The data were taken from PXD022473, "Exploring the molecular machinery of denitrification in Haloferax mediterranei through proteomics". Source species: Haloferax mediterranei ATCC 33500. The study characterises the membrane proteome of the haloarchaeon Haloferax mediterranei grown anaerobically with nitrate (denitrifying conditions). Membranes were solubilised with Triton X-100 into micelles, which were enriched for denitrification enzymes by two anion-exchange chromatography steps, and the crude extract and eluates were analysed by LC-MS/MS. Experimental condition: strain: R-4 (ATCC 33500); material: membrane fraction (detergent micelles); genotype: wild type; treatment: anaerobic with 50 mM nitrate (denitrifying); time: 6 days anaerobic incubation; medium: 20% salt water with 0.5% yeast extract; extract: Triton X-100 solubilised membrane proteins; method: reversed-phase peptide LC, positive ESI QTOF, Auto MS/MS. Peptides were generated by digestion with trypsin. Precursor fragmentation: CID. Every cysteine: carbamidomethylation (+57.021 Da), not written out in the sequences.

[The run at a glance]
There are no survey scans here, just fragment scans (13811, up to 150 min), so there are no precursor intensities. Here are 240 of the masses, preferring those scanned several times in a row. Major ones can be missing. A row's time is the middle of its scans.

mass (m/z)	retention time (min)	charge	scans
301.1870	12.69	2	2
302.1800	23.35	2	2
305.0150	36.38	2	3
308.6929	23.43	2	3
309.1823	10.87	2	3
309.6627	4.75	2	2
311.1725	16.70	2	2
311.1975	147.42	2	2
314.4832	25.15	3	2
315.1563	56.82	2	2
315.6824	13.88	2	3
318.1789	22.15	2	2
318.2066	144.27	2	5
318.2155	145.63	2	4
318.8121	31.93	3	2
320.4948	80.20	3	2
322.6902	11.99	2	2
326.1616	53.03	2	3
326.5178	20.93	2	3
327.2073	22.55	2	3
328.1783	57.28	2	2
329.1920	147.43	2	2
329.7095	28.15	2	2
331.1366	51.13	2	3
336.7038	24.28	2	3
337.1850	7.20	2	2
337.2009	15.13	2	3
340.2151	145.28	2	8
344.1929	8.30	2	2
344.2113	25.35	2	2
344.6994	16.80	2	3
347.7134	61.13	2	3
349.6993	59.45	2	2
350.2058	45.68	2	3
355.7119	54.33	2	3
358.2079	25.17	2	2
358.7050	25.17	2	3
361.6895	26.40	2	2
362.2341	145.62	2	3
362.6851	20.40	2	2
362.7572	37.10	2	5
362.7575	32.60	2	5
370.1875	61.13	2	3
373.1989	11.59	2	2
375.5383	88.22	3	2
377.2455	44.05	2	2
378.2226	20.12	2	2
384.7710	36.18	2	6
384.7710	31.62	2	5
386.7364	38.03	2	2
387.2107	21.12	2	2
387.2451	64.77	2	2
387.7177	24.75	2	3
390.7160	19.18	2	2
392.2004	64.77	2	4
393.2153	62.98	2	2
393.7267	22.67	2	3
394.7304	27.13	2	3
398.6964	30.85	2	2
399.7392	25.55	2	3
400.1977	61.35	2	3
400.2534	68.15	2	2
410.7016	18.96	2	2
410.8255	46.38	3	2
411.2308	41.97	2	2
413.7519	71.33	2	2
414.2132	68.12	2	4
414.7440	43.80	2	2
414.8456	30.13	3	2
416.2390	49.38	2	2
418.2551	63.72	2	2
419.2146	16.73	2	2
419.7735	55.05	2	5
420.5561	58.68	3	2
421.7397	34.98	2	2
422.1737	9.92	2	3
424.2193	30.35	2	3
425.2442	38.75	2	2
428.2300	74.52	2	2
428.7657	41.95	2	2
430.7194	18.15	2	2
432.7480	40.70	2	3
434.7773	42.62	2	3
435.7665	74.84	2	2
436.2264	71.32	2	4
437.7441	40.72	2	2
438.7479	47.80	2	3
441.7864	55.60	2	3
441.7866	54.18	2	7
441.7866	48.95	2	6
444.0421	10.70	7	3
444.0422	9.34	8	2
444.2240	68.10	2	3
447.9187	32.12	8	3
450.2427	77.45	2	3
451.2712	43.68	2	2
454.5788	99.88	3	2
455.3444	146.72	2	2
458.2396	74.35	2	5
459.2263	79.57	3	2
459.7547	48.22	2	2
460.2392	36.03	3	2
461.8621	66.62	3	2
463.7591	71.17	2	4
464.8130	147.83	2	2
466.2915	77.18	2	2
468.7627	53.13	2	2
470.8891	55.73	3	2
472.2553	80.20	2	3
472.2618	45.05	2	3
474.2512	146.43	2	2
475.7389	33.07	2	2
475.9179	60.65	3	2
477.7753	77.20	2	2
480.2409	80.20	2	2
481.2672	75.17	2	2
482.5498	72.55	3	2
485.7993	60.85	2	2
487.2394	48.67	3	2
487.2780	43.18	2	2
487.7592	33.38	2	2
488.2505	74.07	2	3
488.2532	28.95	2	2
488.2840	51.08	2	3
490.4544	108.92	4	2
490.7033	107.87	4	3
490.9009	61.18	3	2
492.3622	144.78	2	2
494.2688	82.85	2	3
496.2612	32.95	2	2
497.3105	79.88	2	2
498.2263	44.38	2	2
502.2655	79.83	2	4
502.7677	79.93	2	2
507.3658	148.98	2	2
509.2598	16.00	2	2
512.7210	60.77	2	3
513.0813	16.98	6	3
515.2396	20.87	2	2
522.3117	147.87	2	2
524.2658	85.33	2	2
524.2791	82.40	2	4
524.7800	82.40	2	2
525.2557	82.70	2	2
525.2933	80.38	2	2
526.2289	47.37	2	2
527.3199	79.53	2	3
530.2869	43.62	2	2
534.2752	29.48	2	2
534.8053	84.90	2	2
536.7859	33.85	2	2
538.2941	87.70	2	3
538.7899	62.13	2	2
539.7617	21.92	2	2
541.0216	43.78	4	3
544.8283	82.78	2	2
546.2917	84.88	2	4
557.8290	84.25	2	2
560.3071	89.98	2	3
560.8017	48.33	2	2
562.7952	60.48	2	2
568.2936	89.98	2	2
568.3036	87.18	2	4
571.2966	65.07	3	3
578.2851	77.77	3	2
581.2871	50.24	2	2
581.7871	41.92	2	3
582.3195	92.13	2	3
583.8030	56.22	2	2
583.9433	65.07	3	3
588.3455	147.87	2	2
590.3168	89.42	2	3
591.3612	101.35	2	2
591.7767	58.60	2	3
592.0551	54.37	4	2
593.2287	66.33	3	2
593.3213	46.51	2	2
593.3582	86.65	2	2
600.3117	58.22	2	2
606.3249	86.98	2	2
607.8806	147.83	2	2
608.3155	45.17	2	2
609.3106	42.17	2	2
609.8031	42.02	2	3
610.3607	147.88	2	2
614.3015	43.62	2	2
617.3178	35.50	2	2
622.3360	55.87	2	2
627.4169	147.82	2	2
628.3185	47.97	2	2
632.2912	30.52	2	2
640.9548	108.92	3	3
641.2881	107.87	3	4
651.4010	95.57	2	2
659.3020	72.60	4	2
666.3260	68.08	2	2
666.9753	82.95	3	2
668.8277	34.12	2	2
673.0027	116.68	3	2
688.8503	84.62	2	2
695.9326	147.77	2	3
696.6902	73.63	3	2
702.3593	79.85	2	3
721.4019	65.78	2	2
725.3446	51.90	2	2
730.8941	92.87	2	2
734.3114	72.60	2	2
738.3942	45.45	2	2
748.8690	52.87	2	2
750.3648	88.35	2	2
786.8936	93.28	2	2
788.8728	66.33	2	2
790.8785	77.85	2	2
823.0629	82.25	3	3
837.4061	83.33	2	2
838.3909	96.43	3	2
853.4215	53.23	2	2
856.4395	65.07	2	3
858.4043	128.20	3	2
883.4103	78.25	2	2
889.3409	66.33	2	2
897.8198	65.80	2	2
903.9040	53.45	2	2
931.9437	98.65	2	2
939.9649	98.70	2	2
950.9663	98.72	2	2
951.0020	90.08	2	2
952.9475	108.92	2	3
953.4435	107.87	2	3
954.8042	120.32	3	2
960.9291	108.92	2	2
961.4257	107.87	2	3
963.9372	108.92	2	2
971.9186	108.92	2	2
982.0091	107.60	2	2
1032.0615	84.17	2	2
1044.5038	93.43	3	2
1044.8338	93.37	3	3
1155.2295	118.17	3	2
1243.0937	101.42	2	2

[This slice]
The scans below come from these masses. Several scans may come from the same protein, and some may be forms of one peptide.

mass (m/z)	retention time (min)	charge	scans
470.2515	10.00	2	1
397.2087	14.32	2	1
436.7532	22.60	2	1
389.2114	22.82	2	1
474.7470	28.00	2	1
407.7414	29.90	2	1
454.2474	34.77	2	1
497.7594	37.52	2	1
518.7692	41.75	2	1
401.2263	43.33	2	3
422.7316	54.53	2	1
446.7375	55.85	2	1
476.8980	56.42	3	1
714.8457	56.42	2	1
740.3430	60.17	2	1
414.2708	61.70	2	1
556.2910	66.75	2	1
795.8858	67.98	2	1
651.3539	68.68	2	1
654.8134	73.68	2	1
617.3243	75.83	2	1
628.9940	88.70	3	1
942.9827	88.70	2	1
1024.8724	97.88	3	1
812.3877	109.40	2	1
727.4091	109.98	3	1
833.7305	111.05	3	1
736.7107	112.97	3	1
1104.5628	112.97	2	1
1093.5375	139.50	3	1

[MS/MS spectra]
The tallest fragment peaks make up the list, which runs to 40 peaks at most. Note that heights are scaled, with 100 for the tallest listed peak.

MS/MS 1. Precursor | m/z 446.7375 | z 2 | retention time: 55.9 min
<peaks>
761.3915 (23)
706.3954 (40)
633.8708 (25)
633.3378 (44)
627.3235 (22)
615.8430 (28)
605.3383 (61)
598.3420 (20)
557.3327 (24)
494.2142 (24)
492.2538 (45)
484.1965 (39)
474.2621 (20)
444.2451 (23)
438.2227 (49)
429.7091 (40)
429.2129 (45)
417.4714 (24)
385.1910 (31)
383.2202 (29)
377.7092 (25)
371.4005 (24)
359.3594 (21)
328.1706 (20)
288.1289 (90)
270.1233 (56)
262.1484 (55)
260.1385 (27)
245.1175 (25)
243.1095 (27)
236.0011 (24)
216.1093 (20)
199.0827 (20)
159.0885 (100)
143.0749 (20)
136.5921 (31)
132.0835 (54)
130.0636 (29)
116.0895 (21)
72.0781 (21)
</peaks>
Assignments: y2 (262.1484), y4 (492.2538), y5 (605.3383), y6 (706.3954), b2 (288.1289), y2-NH3 (245.1175), b2-H2O (270.1233), a1 (159.0885), a2 (260.1385), precursor-NH3++ (438.2227), imm V (72.0781)
First choice: WTIVMSR (98%)

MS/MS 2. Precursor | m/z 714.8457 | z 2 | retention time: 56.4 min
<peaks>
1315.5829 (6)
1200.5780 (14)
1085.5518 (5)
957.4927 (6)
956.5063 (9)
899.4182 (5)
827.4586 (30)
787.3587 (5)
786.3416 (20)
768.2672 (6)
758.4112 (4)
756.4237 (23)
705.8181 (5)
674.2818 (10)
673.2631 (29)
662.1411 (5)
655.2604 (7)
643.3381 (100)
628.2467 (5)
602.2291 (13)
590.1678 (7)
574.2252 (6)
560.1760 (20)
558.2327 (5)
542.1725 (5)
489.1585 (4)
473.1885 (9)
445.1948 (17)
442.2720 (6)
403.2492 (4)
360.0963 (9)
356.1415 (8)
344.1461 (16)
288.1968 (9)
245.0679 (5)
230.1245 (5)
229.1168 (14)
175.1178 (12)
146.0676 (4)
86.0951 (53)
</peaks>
Assignments: y1 (175.1178), y5 (643.3381), y6 (756.4237), y7 (827.4586), y8 (956.5063), y9 (1085.5518), y10 (1200.5780), y11 (1315.5829), b2 (229.1168), b3 (344.1461), b4 (473.1885), b5 (602.2291), b6 (673.2631), b7 (786.3416), b6-H2O (655.2604), a4 (445.1948), int. PEE (356.1415), imm L/I (86.0951)
First choice: IDDEEALPEELR (99%)

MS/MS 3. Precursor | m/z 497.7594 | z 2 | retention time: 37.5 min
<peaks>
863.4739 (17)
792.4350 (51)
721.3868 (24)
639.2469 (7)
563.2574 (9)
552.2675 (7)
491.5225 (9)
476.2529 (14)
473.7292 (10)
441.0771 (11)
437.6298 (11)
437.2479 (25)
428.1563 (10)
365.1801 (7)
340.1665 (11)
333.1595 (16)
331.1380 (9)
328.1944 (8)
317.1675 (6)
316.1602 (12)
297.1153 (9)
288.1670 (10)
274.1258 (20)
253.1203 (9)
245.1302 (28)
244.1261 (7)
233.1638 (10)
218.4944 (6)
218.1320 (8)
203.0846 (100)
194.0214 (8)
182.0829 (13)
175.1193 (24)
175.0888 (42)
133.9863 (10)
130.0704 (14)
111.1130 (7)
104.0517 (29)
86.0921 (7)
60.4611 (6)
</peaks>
Assignments: y1 (175.1193), y3 (437.2479), y6 (721.3868), y7 (792.4350), y8 (863.4739), b2 (203.0846), b3 (274.1258), b4 (331.1380), b5-NH3 (428.1563), a2 (175.0888), imm M (104.0517)
First choice: MAAGNIYVR (99%)

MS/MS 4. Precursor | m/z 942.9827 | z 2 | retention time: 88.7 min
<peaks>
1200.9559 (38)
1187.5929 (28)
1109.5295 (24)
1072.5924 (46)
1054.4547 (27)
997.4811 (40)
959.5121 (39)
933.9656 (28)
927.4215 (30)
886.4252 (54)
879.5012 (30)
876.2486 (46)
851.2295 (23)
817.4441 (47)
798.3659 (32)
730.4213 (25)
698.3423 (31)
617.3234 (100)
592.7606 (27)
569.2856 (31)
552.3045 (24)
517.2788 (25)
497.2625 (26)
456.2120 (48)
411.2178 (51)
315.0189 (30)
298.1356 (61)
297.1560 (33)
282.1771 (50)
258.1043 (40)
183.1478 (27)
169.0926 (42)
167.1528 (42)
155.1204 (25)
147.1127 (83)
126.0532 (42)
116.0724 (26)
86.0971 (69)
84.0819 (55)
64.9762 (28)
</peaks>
Assignments: y1 (147.1127), y5 (617.3234), y6 (730.4213), y7 (817.4441), y9 (959.5121), y10 (1072.5924), y17++ (886.4252), b3 (282.1771), b4 (411.2178), b6 (569.2856), b7 (698.3423), b10 (997.4811), a2 (183.1478), precursor-H2O++ (933.9656), int. PAE (298.1356), imm L/I (86.0971)
First choice: IPAESAEDLAASLPMEIK (99%)

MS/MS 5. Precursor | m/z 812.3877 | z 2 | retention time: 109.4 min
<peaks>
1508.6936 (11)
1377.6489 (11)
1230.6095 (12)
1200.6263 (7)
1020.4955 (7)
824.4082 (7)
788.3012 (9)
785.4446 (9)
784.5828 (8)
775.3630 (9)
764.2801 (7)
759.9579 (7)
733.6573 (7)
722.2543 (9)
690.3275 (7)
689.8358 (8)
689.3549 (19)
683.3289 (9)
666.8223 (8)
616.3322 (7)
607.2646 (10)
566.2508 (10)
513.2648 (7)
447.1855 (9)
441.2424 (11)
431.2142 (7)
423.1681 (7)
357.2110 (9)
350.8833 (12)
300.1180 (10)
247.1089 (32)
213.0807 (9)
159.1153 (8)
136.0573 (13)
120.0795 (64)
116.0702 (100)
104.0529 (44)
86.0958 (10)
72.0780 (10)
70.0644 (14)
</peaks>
Assignments: y1 (116.0702), y2 (247.1089), b4 (357.2110), b7 (689.3549), b13 (1377.6489), b14 (1508.6936), a2 (159.1153), int. SPD (300.1180), int. SPDF (447.1855), imm P (70.0644), imm V (72.0780), imm L/I (86.0958), imm M (104.0529), imm F (120.0795)
First choice: SVGLFANIESPDFMP (80%)

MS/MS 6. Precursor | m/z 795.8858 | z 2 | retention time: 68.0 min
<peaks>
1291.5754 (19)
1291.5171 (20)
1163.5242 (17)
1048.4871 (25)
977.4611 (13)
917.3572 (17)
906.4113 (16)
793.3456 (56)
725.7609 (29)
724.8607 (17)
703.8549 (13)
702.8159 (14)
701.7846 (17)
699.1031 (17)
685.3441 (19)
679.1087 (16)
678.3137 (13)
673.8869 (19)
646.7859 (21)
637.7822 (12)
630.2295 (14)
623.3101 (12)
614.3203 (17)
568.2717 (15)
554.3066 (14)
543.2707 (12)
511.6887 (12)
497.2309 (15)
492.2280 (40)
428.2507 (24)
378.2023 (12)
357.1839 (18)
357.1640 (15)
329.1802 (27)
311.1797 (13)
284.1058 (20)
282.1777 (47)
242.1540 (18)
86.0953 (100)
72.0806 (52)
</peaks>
Assignments: y4 (492.2280), y5 (678.3137), y6 (793.3456), y7 (906.4113), y8 (977.4611), y9 (1048.4871), y10 (1163.5242), y11 (1291.5754), b4 (428.2507), b5 (543.2707), b6 (614.3203), b7 (685.3441), y11-NH3++ (637.7822), b3-H2O (282.1777), int. SIQ (329.1802), imm V (72.0806), imm L/I (86.0953)
First choice: VSIQDAAIDWDETK (99%)

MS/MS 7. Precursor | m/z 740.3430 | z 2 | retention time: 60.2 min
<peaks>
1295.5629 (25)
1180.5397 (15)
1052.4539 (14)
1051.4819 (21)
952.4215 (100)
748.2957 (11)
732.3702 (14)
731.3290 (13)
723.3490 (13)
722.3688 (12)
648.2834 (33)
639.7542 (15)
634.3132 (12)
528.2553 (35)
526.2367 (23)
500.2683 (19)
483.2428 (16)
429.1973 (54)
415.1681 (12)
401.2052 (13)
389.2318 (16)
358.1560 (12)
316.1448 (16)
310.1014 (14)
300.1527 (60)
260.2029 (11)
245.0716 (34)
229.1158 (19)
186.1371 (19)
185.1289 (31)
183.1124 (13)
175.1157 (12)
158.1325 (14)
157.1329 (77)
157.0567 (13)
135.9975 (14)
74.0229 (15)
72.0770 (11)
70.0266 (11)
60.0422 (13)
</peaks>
Assignments: y3 (389.2318), y6 (722.3688), y8 (952.4215), y9 (1051.4819), y10 (1180.5397), y11 (1295.5629), y11++ (648.2834), b2 (185.1289), b3 (300.1527), b4 (429.1973), y4-H2O (500.2683), a2 (157.1329), precursor-H2O++ (731.3290), int. LD (229.1158)
First choice: ALDEVN[Deamidated]DGFEELK (95%)

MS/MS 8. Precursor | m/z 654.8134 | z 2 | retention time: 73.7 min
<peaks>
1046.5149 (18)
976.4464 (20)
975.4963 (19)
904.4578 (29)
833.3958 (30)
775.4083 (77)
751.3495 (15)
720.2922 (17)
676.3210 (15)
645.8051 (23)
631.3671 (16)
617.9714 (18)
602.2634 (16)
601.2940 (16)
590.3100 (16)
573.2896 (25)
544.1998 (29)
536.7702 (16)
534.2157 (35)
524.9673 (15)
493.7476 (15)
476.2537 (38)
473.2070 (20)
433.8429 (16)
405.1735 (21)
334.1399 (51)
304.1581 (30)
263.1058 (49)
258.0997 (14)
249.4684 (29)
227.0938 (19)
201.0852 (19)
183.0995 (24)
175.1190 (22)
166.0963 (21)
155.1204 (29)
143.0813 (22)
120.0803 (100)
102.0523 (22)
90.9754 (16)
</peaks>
Assignments: y1 (175.1190), y2 (304.1581), y4 (476.2537), y6 (775.4083), y7 (904.4578), y8 (975.4963), y9 (1046.5149), b2 (263.1058), b3 (334.1399), b4 (405.1735), b5 (534.2157), b6 (720.2922), b7 (833.3958), precursor-H2O++ (645.8051), int. AA (143.0813), int. AE (201.0852), imm F (120.0803)
First choice: FDAAEWLATER (99%)

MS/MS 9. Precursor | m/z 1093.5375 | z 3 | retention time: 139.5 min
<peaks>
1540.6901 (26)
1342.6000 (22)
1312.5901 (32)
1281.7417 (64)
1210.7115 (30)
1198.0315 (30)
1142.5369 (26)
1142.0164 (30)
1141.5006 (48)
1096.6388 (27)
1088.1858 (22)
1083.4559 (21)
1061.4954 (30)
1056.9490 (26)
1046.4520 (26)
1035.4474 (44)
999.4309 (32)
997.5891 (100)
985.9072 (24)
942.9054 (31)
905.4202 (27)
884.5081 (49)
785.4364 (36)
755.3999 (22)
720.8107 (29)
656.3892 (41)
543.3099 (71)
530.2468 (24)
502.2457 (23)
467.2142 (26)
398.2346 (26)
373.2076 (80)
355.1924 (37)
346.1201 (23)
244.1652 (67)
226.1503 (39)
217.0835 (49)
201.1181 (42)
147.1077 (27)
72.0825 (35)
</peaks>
Assignments: y2 (244.1652), y3 (373.2076), y5 (543.3099), y6 (656.3892), y7 (785.4364), y8 (884.5081), y9 (997.5891), y11 (1210.7115), y12 (1281.7417), b13++ (720.8107), b17++ (942.9054), b18++ (999.4309), b21++ (1141.5006), y3-H2O (355.1924), b20-NH3++ (1083.4559), int. SE (217.0835), imm V (72.0825)
First choice: VTEDSHVLDEGEEVSEELANVLVELGIEPK (90%)

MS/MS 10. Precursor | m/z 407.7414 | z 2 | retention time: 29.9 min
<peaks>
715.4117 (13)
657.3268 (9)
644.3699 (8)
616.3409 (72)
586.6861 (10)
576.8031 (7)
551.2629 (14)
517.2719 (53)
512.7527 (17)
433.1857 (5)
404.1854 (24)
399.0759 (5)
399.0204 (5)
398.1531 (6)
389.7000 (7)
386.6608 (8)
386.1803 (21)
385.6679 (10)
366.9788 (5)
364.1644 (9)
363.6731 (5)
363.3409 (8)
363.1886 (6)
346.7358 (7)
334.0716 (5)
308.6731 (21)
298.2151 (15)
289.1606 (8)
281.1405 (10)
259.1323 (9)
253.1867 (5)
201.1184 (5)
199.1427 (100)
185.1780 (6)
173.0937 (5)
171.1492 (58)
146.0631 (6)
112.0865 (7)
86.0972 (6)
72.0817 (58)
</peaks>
Assignments: y3 (289.1606), y4 (404.1854), y5 (517.2719), y6 (616.3409), y6++ (308.6731), y7 (715.4117), b2 (199.1427), b3 (298.2151), y4-H2O (386.1803), a2 (171.1492), imm V (72.0817), imm L/I (86.0972), imm R-NH3 (112.0865)
First choice: VVVLDGGR (99%)

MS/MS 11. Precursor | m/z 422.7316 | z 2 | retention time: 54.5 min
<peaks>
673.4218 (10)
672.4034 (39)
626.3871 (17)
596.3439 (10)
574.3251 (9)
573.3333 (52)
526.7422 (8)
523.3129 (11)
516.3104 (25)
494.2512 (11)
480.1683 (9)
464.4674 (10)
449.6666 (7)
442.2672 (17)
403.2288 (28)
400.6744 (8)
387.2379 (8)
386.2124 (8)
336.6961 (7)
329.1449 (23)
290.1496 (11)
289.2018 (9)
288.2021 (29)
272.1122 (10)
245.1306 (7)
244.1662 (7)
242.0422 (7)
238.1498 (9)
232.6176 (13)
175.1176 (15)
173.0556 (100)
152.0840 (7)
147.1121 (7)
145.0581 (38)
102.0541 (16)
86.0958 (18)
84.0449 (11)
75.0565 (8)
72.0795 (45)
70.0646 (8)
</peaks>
Assignments: y1 (175.1176), y2 (288.2021), y3 (403.2288), y4 (516.3104), y5 (573.3333), y6 (672.4034), b1 (173.0556), b3 (329.1449), a1 (145.0581), imm V (72.0795), imm E-H2O (84.0449), imm L/I (86.0958), imm E (102.0541)
First choice: [Carbamyl]-EVGLDLR (90%)

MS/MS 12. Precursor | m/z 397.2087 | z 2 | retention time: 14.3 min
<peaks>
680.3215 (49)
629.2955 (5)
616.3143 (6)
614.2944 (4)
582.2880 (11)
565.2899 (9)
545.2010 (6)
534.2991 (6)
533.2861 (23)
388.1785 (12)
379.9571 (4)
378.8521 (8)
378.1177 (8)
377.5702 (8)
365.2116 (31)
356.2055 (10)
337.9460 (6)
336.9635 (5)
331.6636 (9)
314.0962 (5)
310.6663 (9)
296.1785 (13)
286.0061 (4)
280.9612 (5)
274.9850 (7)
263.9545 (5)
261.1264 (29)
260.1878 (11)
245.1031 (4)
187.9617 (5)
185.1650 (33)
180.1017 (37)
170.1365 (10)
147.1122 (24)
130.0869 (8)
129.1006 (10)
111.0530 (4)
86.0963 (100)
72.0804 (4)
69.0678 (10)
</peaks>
Assignments: y1 (147.1122), y5 (533.2861), y6 (680.3215), b2 (261.1264), y1-H2O (129.1006), y1-NH3 (130.0869), y6-H2O++ (331.6636), b6-H2O (629.2955), precursor-CH4SO++ (365.2116), imm L/I (86.0963)
First choice: IM[Oxidation]EGSIK (85%)

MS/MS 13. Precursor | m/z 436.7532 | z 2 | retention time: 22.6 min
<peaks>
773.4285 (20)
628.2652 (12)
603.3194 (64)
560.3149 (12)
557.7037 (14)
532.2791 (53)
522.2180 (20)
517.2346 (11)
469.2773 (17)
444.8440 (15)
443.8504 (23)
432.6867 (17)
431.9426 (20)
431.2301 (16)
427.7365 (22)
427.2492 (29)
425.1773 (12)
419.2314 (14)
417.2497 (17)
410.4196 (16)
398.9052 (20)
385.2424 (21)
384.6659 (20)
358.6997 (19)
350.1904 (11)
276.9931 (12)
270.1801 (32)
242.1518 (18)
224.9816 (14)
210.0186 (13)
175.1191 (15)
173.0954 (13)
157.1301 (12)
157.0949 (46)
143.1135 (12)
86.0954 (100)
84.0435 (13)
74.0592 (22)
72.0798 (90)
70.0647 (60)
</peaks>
Assignments: y1 (175.1191), y4 (431.2301), y5 (532.2791), y6 (603.3194), y7++ (358.6997), y8 (773.4285), b2 (157.0949), b3 (270.1801), y7-NH3++ (350.1904), precursor-H2O++ (427.7365), imm V (72.0798), imm T (74.0592), imm L/I (86.0954)
First choice: VGLATAANR (90%)

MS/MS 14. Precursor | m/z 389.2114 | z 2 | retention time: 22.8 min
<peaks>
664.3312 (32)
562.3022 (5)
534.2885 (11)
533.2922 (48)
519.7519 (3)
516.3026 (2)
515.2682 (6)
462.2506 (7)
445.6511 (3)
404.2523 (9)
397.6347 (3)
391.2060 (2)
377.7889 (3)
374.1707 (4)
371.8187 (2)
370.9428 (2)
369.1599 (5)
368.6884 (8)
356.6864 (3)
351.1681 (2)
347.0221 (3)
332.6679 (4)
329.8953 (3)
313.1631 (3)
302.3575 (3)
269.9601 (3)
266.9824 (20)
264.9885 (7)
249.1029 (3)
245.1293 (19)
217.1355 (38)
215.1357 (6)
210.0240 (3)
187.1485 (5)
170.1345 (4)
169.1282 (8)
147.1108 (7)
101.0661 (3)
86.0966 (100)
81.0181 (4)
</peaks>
Against scan 12, the neutral mass is about 15.99 Da lighter. Recurring here: scan 12's y1 and y5. Moved by the same mass: that scan's b2 to 245.1293, y6 to 664.3312.
Assignments: y1 (147.1108), y4 (404.2523), y5 (533.2922), y6 (664.3312), y6++ (332.6679), b2 (245.1293), b3 (374.1707), a2 (217.1355), imm L/I (86.0966)
First choice: IMEGSIK (80%)

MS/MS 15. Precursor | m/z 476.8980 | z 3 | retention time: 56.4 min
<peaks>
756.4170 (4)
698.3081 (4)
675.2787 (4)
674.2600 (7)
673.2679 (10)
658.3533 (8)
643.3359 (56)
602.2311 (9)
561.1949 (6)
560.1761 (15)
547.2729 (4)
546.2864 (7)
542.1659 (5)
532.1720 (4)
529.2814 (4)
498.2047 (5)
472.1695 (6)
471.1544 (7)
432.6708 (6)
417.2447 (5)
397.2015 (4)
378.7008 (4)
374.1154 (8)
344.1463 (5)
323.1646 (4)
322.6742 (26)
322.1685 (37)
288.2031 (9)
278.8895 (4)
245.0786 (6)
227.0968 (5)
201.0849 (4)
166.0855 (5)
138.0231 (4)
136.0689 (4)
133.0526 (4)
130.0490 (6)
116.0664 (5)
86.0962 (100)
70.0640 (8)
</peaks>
The same neutral mass as scan 2, at another charge and at about the same time. The peaks in common include scan 2's b3, b5, b6, y5 and y6.
Assignments: y2 (288.2031), y3 (417.2447), y4 (546.2864), y5 (643.3359), y5++ (322.1685), y6 (756.4170), b3 (344.1463), b5 (602.2311), b6 (673.2679), int. EA (201.0849), int. DE (245.0786), int. DEE (374.1154), imm P (70.0640), imm L/I (86.0962)
First choice: IDDEEALPEELR (99%)

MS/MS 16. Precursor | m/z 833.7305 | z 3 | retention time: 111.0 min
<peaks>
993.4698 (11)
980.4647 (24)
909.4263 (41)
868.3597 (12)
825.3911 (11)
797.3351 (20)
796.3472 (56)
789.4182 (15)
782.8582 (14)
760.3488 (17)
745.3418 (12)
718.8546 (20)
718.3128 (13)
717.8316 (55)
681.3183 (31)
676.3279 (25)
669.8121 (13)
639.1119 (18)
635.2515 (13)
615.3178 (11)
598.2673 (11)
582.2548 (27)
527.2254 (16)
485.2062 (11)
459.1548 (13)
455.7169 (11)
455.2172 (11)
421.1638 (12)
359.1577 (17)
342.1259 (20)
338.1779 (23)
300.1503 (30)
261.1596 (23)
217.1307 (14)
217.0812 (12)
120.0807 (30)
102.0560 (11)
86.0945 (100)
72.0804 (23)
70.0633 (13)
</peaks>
Assignments: y2 (338.1779), y4 (582.2548), y5 (681.3183), y6 (796.3472), y7 (909.4263), y7++ (455.2172), y8 (980.4647), y12++ (717.8316), b7 (676.3279), b8 (789.4182), int. SE (217.0812), int. LF (261.1596), int. EPD (342.1259), imm P (70.0633), imm V (72.0804), imm L/I (86.0945), imm E (102.0560), imm F (120.0807), y7++ 13C (455.7169)
First choice: GVFSEGVLFEPDELAIDVDEYR (90%)

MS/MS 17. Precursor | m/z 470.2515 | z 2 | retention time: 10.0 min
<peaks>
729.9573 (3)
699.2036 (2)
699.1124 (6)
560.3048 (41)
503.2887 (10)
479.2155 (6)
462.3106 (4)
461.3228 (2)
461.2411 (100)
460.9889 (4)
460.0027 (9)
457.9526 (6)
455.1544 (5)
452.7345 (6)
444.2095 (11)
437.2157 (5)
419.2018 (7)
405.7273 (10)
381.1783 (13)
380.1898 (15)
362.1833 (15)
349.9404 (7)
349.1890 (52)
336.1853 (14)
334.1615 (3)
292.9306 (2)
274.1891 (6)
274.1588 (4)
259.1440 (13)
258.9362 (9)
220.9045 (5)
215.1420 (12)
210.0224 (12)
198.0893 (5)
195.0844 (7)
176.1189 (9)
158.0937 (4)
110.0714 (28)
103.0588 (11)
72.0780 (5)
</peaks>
Assignments: y2 (274.1891), y5 (503.2887), y6 (560.3048), y7++ (349.1890), y8++ (405.7273), b3 (380.1898), b4 (437.2157), y1-NH3 (158.0937), b3-H2O (362.1833), b4-H2O (419.2018), a2 (215.1420), precursor-H2O++ (461.2411), int. HG (195.0844), imm V (72.0780), imm H (110.0714)
First choice: ELHGSAAVR (98%)

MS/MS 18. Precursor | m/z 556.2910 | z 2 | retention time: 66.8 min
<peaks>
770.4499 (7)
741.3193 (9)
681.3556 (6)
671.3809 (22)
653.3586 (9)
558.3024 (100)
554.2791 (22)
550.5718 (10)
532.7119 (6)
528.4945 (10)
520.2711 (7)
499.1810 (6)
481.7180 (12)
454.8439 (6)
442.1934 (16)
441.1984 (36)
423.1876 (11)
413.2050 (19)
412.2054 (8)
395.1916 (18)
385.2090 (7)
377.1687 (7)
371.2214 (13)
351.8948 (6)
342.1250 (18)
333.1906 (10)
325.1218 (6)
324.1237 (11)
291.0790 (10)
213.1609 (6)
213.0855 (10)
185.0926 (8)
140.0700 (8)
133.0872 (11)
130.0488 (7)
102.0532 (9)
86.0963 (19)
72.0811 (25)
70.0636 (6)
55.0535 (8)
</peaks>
Assignments: y2 (333.1906), y4 (558.3024), y5 (671.3809), y6 (770.4499), b2 (213.0855), b3 (342.1250), b4 (441.1984), b5 (554.2791), b3-H2O (324.1237), b4-H2O (423.1876), a2 (185.0926), imm P (70.0636), imm V (72.0811), imm L/I (86.0963), imm E (102.0532)
First choice: [Gln->pyro-Glu]-QTEVIPQWK (99%)

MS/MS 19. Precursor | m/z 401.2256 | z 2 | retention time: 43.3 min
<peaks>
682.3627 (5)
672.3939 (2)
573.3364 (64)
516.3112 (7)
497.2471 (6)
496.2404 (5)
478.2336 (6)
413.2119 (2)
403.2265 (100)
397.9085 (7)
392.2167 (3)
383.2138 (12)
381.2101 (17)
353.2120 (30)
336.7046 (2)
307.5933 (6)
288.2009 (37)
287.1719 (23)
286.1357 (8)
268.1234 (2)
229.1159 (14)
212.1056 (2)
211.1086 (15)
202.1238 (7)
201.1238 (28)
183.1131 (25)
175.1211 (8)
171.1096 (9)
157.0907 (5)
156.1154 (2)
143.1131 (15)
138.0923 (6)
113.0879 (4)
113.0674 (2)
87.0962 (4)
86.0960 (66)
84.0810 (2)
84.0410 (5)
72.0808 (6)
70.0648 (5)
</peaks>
Against scan 11, the neutral mass is about 43.01 Da lighter. Recurring here: that scan's y1, y2, y3, y4, y5 and y6. Shifted by that mass: scan 11's b3 to 286.1357.
Assignments: y1 (175.1211), y2 (288.2009), y3 (403.2265), y4 (516.3112), y5 (573.3364), y5++ (287.1719), y6 (672.3939), y6++ (336.7046), b2 (229.1159), b3 (286.1357), b2-H2O (211.1086), b3-H2O (268.1234), b4-H2O (381.2101), b5-H2O (496.2404), a2 (201.1238), precursor-H2O++ (392.2167), imm V (72.0808), imm L/I (86.0960)
First choice: EVGLDLR (99%)

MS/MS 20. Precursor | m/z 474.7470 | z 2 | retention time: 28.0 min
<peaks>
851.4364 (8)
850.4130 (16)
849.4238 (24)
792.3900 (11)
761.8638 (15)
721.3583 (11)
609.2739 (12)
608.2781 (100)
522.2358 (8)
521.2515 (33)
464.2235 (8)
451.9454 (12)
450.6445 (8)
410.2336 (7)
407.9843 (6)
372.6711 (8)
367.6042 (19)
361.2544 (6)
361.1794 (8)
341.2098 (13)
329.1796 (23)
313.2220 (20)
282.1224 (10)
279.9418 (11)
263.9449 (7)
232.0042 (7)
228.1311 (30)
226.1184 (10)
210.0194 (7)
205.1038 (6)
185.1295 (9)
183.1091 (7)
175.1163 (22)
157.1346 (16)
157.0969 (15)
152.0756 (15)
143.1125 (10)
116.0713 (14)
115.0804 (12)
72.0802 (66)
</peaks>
Assignments: y1 (175.1163), y4 (464.2235), y5 (521.2515), y6 (608.2781), y7 (721.3583), y7++ (361.1794), y8 (792.3900), y9 (849.4238), b2 (157.0969), b3 (228.1311), b4 (341.2098), b5-H2O (410.2336), a4 (313.2220), int. GALS (329.1796), imm V (72.0802)
First choice: VGALSGGMTR (99%)

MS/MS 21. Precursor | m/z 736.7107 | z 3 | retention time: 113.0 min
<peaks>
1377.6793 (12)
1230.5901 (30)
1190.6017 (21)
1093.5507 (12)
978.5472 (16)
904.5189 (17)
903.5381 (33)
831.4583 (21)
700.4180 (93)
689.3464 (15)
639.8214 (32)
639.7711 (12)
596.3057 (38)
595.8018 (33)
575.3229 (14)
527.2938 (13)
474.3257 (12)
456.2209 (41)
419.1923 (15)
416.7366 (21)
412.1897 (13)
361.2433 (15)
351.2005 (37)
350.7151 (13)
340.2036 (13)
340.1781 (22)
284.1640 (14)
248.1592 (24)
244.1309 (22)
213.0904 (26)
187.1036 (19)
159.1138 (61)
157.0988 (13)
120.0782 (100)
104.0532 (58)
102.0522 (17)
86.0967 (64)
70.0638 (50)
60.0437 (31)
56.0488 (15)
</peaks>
Assignments: y2 (248.1592), y3 (361.2433), y4 (474.3257), y6 (700.4180), y6++ (350.7151), y7 (831.4583), y8 (978.5472), y9 (1093.5507), y10 (1190.6017), y10++ (595.8018), b2 (187.1036), b3 (244.1309), b6 (575.3229), b7 (689.3464), b12 (1230.5901), b13 (1377.6793), a1 (60.0437), a2 (159.1138), imm P (70.0638), imm L/I (86.0967), imm M (104.0532), imm F (120.0782), y10++ 13C (596.3057)
First choice: SVGLFANIESPDFMPELITK (99%)

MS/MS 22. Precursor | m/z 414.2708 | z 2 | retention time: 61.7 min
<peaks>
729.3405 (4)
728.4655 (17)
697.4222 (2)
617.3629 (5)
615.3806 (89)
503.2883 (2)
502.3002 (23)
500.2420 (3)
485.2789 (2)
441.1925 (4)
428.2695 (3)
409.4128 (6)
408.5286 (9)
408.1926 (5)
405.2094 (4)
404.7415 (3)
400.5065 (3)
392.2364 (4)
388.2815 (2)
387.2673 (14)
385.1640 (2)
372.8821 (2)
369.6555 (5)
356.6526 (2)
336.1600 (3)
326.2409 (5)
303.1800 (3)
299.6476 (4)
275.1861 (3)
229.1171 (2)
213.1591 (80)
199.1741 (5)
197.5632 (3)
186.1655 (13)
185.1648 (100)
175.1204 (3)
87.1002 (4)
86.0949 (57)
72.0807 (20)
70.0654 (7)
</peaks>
Assignments: y1 (175.1204), y3 (387.2673), y4 (502.3002), y5 (615.3806), y6 (728.4655), b2 (213.1591), b3 (326.2409), y4-NH3 (485.2789), a2 (185.1648), int. ID (229.1171), imm V (72.0807), imm L/I (86.0949)
First choice: VIIDLVR (98%)

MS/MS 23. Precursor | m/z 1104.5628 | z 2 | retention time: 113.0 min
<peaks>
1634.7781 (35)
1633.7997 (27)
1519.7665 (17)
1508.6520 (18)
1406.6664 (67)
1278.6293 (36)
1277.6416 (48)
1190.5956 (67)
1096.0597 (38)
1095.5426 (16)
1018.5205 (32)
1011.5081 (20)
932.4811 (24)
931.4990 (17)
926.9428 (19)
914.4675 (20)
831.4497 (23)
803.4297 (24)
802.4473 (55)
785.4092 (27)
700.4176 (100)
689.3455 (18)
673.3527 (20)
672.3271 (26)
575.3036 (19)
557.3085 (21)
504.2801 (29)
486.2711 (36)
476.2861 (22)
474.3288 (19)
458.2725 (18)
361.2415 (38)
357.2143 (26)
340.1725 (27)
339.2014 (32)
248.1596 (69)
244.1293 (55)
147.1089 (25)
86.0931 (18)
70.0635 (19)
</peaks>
The same neutral mass as scan 21, in a different charge state and at about the same time. Recurring here: that scan's b3, y2, y3, y4, y6, y7 and y10.
Assignments: y2 (248.1596), y3 (361.2415), y4 (474.3288), y6 (700.4176), y7 (831.4497), y10 (1190.5956), y11 (1277.6416), y12 (1406.6664), y13 (1519.7665), y14 (1633.7997), y18++ (1011.5081), b3 (244.1293), b4 (357.2143), b5 (504.2801), b8 (802.4473), b9 (931.4990), b10 (1018.5205), b4-H2O (339.2014), b5-H2O (486.2711), b6-H2O (557.3085), b7-NH3 (672.3271), b8-NH3 (785.4092), b9-NH3 (914.4675), a5 (476.2861), precursor-H2O++ (1095.5426), precursor-NH3++ (1096.0597), imm P (70.0635)
First choice: SVGLFANIESPDFMPELITK (99%)

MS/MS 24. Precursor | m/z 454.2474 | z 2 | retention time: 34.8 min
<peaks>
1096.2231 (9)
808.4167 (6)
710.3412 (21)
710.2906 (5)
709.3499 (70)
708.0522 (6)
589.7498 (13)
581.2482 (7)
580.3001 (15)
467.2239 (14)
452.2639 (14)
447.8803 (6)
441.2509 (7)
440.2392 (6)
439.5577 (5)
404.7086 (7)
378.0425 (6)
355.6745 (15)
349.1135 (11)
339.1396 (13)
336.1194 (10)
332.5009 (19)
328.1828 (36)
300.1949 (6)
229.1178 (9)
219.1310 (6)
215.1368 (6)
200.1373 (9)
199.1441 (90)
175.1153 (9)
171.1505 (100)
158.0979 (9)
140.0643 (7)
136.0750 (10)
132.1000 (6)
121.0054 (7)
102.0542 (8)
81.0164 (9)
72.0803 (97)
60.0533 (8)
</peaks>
Assignments: y3 (467.2239), y4 (580.3001), y5 (709.3499), y6 (808.4167), y6++ (404.7086), b2 (199.1441), b3 (328.1828), a2 (171.1505), a3 (300.1949), int. VE (229.1178), imm V (72.0803), imm E (102.0542), imm Y (136.0750)
First choice: VVELYER (95%)

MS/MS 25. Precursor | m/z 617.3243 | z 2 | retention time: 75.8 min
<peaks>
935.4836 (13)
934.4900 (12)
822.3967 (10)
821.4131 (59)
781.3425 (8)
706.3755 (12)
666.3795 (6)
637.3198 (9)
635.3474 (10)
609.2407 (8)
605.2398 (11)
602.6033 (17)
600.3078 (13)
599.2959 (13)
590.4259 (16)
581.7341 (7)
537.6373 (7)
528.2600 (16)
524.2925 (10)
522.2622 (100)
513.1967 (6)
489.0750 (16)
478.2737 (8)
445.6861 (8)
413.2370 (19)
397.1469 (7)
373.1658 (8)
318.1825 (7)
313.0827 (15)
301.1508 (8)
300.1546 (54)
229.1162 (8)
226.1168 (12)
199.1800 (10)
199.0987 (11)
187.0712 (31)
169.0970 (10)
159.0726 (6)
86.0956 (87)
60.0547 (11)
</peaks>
Assignments: y4 (522.2622), y5 (635.3474), y5++ (318.1825), y6 (706.3755), y7 (821.4131), y8 (934.4900), y9++ (524.2925), b2 (187.0712), b3 (300.1546), b4 (413.2370), b5 (528.2600), b6 (599.2959), a2 (159.0726), int. DL (229.1162), imm L/I (86.0956)
First choice: ADLLDAIPSYR (99%)

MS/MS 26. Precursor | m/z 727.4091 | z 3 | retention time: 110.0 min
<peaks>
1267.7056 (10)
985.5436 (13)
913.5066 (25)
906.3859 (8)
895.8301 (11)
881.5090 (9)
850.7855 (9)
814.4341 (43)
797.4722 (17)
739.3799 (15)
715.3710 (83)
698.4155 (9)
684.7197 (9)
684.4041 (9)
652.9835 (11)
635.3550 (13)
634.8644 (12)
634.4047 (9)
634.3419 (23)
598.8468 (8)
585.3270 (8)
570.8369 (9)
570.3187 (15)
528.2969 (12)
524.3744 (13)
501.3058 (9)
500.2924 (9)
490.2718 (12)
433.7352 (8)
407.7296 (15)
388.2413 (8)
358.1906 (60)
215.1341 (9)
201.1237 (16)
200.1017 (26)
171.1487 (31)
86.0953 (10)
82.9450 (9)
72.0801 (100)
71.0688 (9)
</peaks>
Assignments: y6 (715.3710), y6++ (358.1906), y7 (814.4341), y7++ (407.7296), y8 (913.5066), b5 (528.2969), b6 (585.3270), b7 (698.4155), b8 (797.4722), b13 (1267.7056), a2 (171.1487), int. AQ (200.1017), int. SL (201.1237), imm V (72.0801), imm L/I (86.0953)
First choice: VVDTLGLVSLAQAVVPESVQR (90%)

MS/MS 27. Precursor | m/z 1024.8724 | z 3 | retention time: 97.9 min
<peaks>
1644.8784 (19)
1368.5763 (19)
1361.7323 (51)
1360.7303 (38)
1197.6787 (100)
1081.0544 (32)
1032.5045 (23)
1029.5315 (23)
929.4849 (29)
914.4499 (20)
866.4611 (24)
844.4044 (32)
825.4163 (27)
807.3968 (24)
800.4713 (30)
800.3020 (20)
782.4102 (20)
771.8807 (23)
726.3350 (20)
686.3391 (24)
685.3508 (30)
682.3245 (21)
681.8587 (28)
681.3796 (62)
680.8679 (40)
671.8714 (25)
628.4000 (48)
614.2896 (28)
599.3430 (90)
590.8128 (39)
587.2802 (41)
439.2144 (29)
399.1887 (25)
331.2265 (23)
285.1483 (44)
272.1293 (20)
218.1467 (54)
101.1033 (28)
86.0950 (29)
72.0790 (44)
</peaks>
Assignments: y2 (218.1467), y3 (331.2265), y6 (628.4000), y8 (800.4713), y12 (1197.6787), y12++ (599.3430), y13 (1360.7303), y13++ (680.8679), y16 (1644.8784), b7 (685.3508), b10 (914.4499), y13-H2O++ (671.8714), b9-H2O (825.4163), imm V (72.0790), imm L/I (86.0950), y13 13C (1361.7323)
First choice: ADIQSAVSAATNLSVNAVYPTAQTAPSLIAK (60%)

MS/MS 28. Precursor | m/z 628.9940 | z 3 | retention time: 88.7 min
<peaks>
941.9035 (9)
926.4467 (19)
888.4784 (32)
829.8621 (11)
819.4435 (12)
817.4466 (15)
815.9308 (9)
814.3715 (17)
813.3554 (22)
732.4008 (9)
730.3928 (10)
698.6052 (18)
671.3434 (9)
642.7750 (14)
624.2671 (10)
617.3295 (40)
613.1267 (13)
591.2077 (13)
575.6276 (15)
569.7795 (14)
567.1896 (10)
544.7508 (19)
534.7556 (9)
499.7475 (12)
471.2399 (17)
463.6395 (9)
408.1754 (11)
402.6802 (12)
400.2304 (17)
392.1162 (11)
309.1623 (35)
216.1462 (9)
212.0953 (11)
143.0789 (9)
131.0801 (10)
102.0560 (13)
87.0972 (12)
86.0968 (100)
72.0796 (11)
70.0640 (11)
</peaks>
Assignments: y5 (617.3295), y5++ (309.1623), y7 (817.4466), y8 (888.4784), b8 (813.3554), b9 (926.4467), imm P (70.0640), imm L/I (86.0968), imm E (102.0560)
First choice: IPAESAEDLAASLPMEIK (90%)

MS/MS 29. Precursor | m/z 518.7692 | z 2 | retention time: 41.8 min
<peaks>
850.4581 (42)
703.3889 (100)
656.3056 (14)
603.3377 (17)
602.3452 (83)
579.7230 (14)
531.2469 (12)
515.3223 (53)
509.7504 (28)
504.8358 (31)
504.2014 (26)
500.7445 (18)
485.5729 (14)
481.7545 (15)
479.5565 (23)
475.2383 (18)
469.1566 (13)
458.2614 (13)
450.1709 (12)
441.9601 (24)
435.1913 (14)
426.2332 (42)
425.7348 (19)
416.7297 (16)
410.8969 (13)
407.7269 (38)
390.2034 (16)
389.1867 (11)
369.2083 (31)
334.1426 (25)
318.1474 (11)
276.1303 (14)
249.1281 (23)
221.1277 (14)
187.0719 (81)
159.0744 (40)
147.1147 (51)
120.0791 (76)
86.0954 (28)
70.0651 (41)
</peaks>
Assignments: y1 (147.1147), y5 (515.3223), y6 (602.3452), y7 (703.3889), y8 (850.4581), y8++ (425.7348), b2 (187.0719), b3 (334.1426), b4 (435.1913), y8-H2O++ (416.7297), y9-NH3++ (481.7545), b5-H2O (504.2014), a2 (159.0744), imm P (70.0651), imm L/I (86.0954), imm F (120.0791)
First choice: GEFTSPASLK (99%)

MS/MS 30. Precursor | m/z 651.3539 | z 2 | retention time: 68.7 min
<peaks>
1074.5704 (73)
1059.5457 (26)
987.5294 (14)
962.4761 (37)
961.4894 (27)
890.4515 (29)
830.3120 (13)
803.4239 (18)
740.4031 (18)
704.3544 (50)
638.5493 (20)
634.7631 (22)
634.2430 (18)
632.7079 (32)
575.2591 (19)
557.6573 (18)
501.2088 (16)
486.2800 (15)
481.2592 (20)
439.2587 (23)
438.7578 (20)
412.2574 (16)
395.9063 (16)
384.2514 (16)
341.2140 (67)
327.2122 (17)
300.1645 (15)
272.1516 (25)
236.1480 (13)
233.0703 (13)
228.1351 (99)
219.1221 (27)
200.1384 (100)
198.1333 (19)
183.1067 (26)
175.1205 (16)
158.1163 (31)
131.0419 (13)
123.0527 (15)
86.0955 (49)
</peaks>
Assignments: y1 (175.1205), y6 (704.3544), y7 (803.4239), y8 (890.4515), y9 (961.4894), y9++ (481.2592), y10 (1074.5704), b2 (228.1351), b3 (341.2140), b4 (412.2574), a2 (200.1384), imm L/I (86.0955)
First choice: NLLASVGLTEER (99%)

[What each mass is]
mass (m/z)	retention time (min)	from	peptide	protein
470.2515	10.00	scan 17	ELHGSAAVR	rplJ
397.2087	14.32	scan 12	IM[Oxidation]EGSIK	rplJ
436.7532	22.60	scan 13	VGLATAANR	abc12A
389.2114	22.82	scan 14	IMEGSIK (uncertain)	rplJ, if the peptide is right
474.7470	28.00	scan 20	VGALSGGMTR	abc12A
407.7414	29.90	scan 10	VVVLDGGR	abc12A
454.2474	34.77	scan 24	VVELYER	nadE
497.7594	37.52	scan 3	MAAGNIYVR	nadE
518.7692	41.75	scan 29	GEFTSPASLK	Type I phosphodiesterase/nucleotide pyrophosphatase (I3R4Y2)
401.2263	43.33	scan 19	EVGLDLR	rplJ
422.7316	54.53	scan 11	[Carbamyl]-EVGLDLR	rplJ
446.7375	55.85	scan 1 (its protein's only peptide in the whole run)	WTIVMSR	HFX_5102 (rests on one peptide)
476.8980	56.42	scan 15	IDDEEALPEELR	rplJ
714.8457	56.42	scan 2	IDDEEALPEELR	rplJ
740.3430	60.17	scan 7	ALDEVN[Deamidated]DGFEELK	rplJ
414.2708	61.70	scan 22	VIIDLVR	DUF2267 domain-containing protein (I3R5H2)
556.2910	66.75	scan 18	[Gln->pyro-Glu]-QTEVIPQWK	rplJ
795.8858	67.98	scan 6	VSIQDAAIDWDETK	Type I phosphodiesterase/nucleotide pyrophosphatase (I3R4Y2)
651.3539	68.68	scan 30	NLLASVGLTEER	Type I phosphodiesterase/nucleotide pyrophosphatase (I3R4Y2)
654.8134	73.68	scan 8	FDAAEWLATER	Type I phosphodiesterase/nucleotide pyrophosphatase (I3R4Y2)
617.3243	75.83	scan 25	ADLLDAIPSYR	Type I phosphodiesterase/nucleotide pyrophosphatase (I3R4Y2)
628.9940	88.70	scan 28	IPAESAEDLAASLPMEIK	DUF2267 domain-containing protein (I3R5H2)
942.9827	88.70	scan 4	IPAESAEDLAASLPMEIK	DUF2267 domain-containing protein (I3R5H2)
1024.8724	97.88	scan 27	ADIQSAVSAATNLSVNAVYPTAQTAPSLIAK (uncertain)	rplJ, if the peptide is right
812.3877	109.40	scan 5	SVGLFANIESPDFMP (uncertain)	rplJ, if the peptide is right
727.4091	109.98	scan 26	VVDTLGLVSLAQAVVPESVQR	Type I phosphodiesterase/nucleotide pyrophosphatase (I3R4Y2)
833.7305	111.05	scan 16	GVFSEGVLFEPDELAIDVDEYR	rplJ
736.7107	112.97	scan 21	SVGLFANIESPDFMPELITK	rplJ
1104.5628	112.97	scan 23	SVGLFANIESPDFMPELITK	rplJ
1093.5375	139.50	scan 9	VTEDSHVLDEGEEVSEELANVLVELGIEPK	rplJ

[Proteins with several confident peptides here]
- Scans 2, 7, 9, 11, 12, 15, 16, 17, 18, 19, 21 and 23: 9 peptides of Large ribosomal subunit protein uL10 (rplJ, I3R884). These scans cover residues 8-16, 52-60, 70-82, 151-216, 254-273 and 285-296 of its 344 residues. Scans 5, 14 and 27 may belong here too.
- Scans 3 and 24: 2 peptides of NH(3)-dependent NAD(+) synthetase (nadE, I3R5Z8). These scans cover residues 124-132 and 254-260 of its 276 residues.
- Scans 4, 22 and 28: 2 peptides of DUF2267 domain-containing protein (HFX_1777, I3R5H2). These scans cover residues 37-54 and 94-100 of its 141 residues.
- Scans 6, 8, 25, 26, 29 and 30: 6 peptides of Type I phosphodiesterase/nucleotide pyrophosphatase (HFX_1586, I3R4Y2). These scans cover residues 132-152, 179-189, 274-285, 289-309 and 318-331 of its 517 residues.
- Scans 10, 13 and 20: 3 peptides of ABC transporter ATP-binding protein (abc12A, I3R2X6). These scans cover residues 154-162, 164-173 and 236-243 of its 278 residues.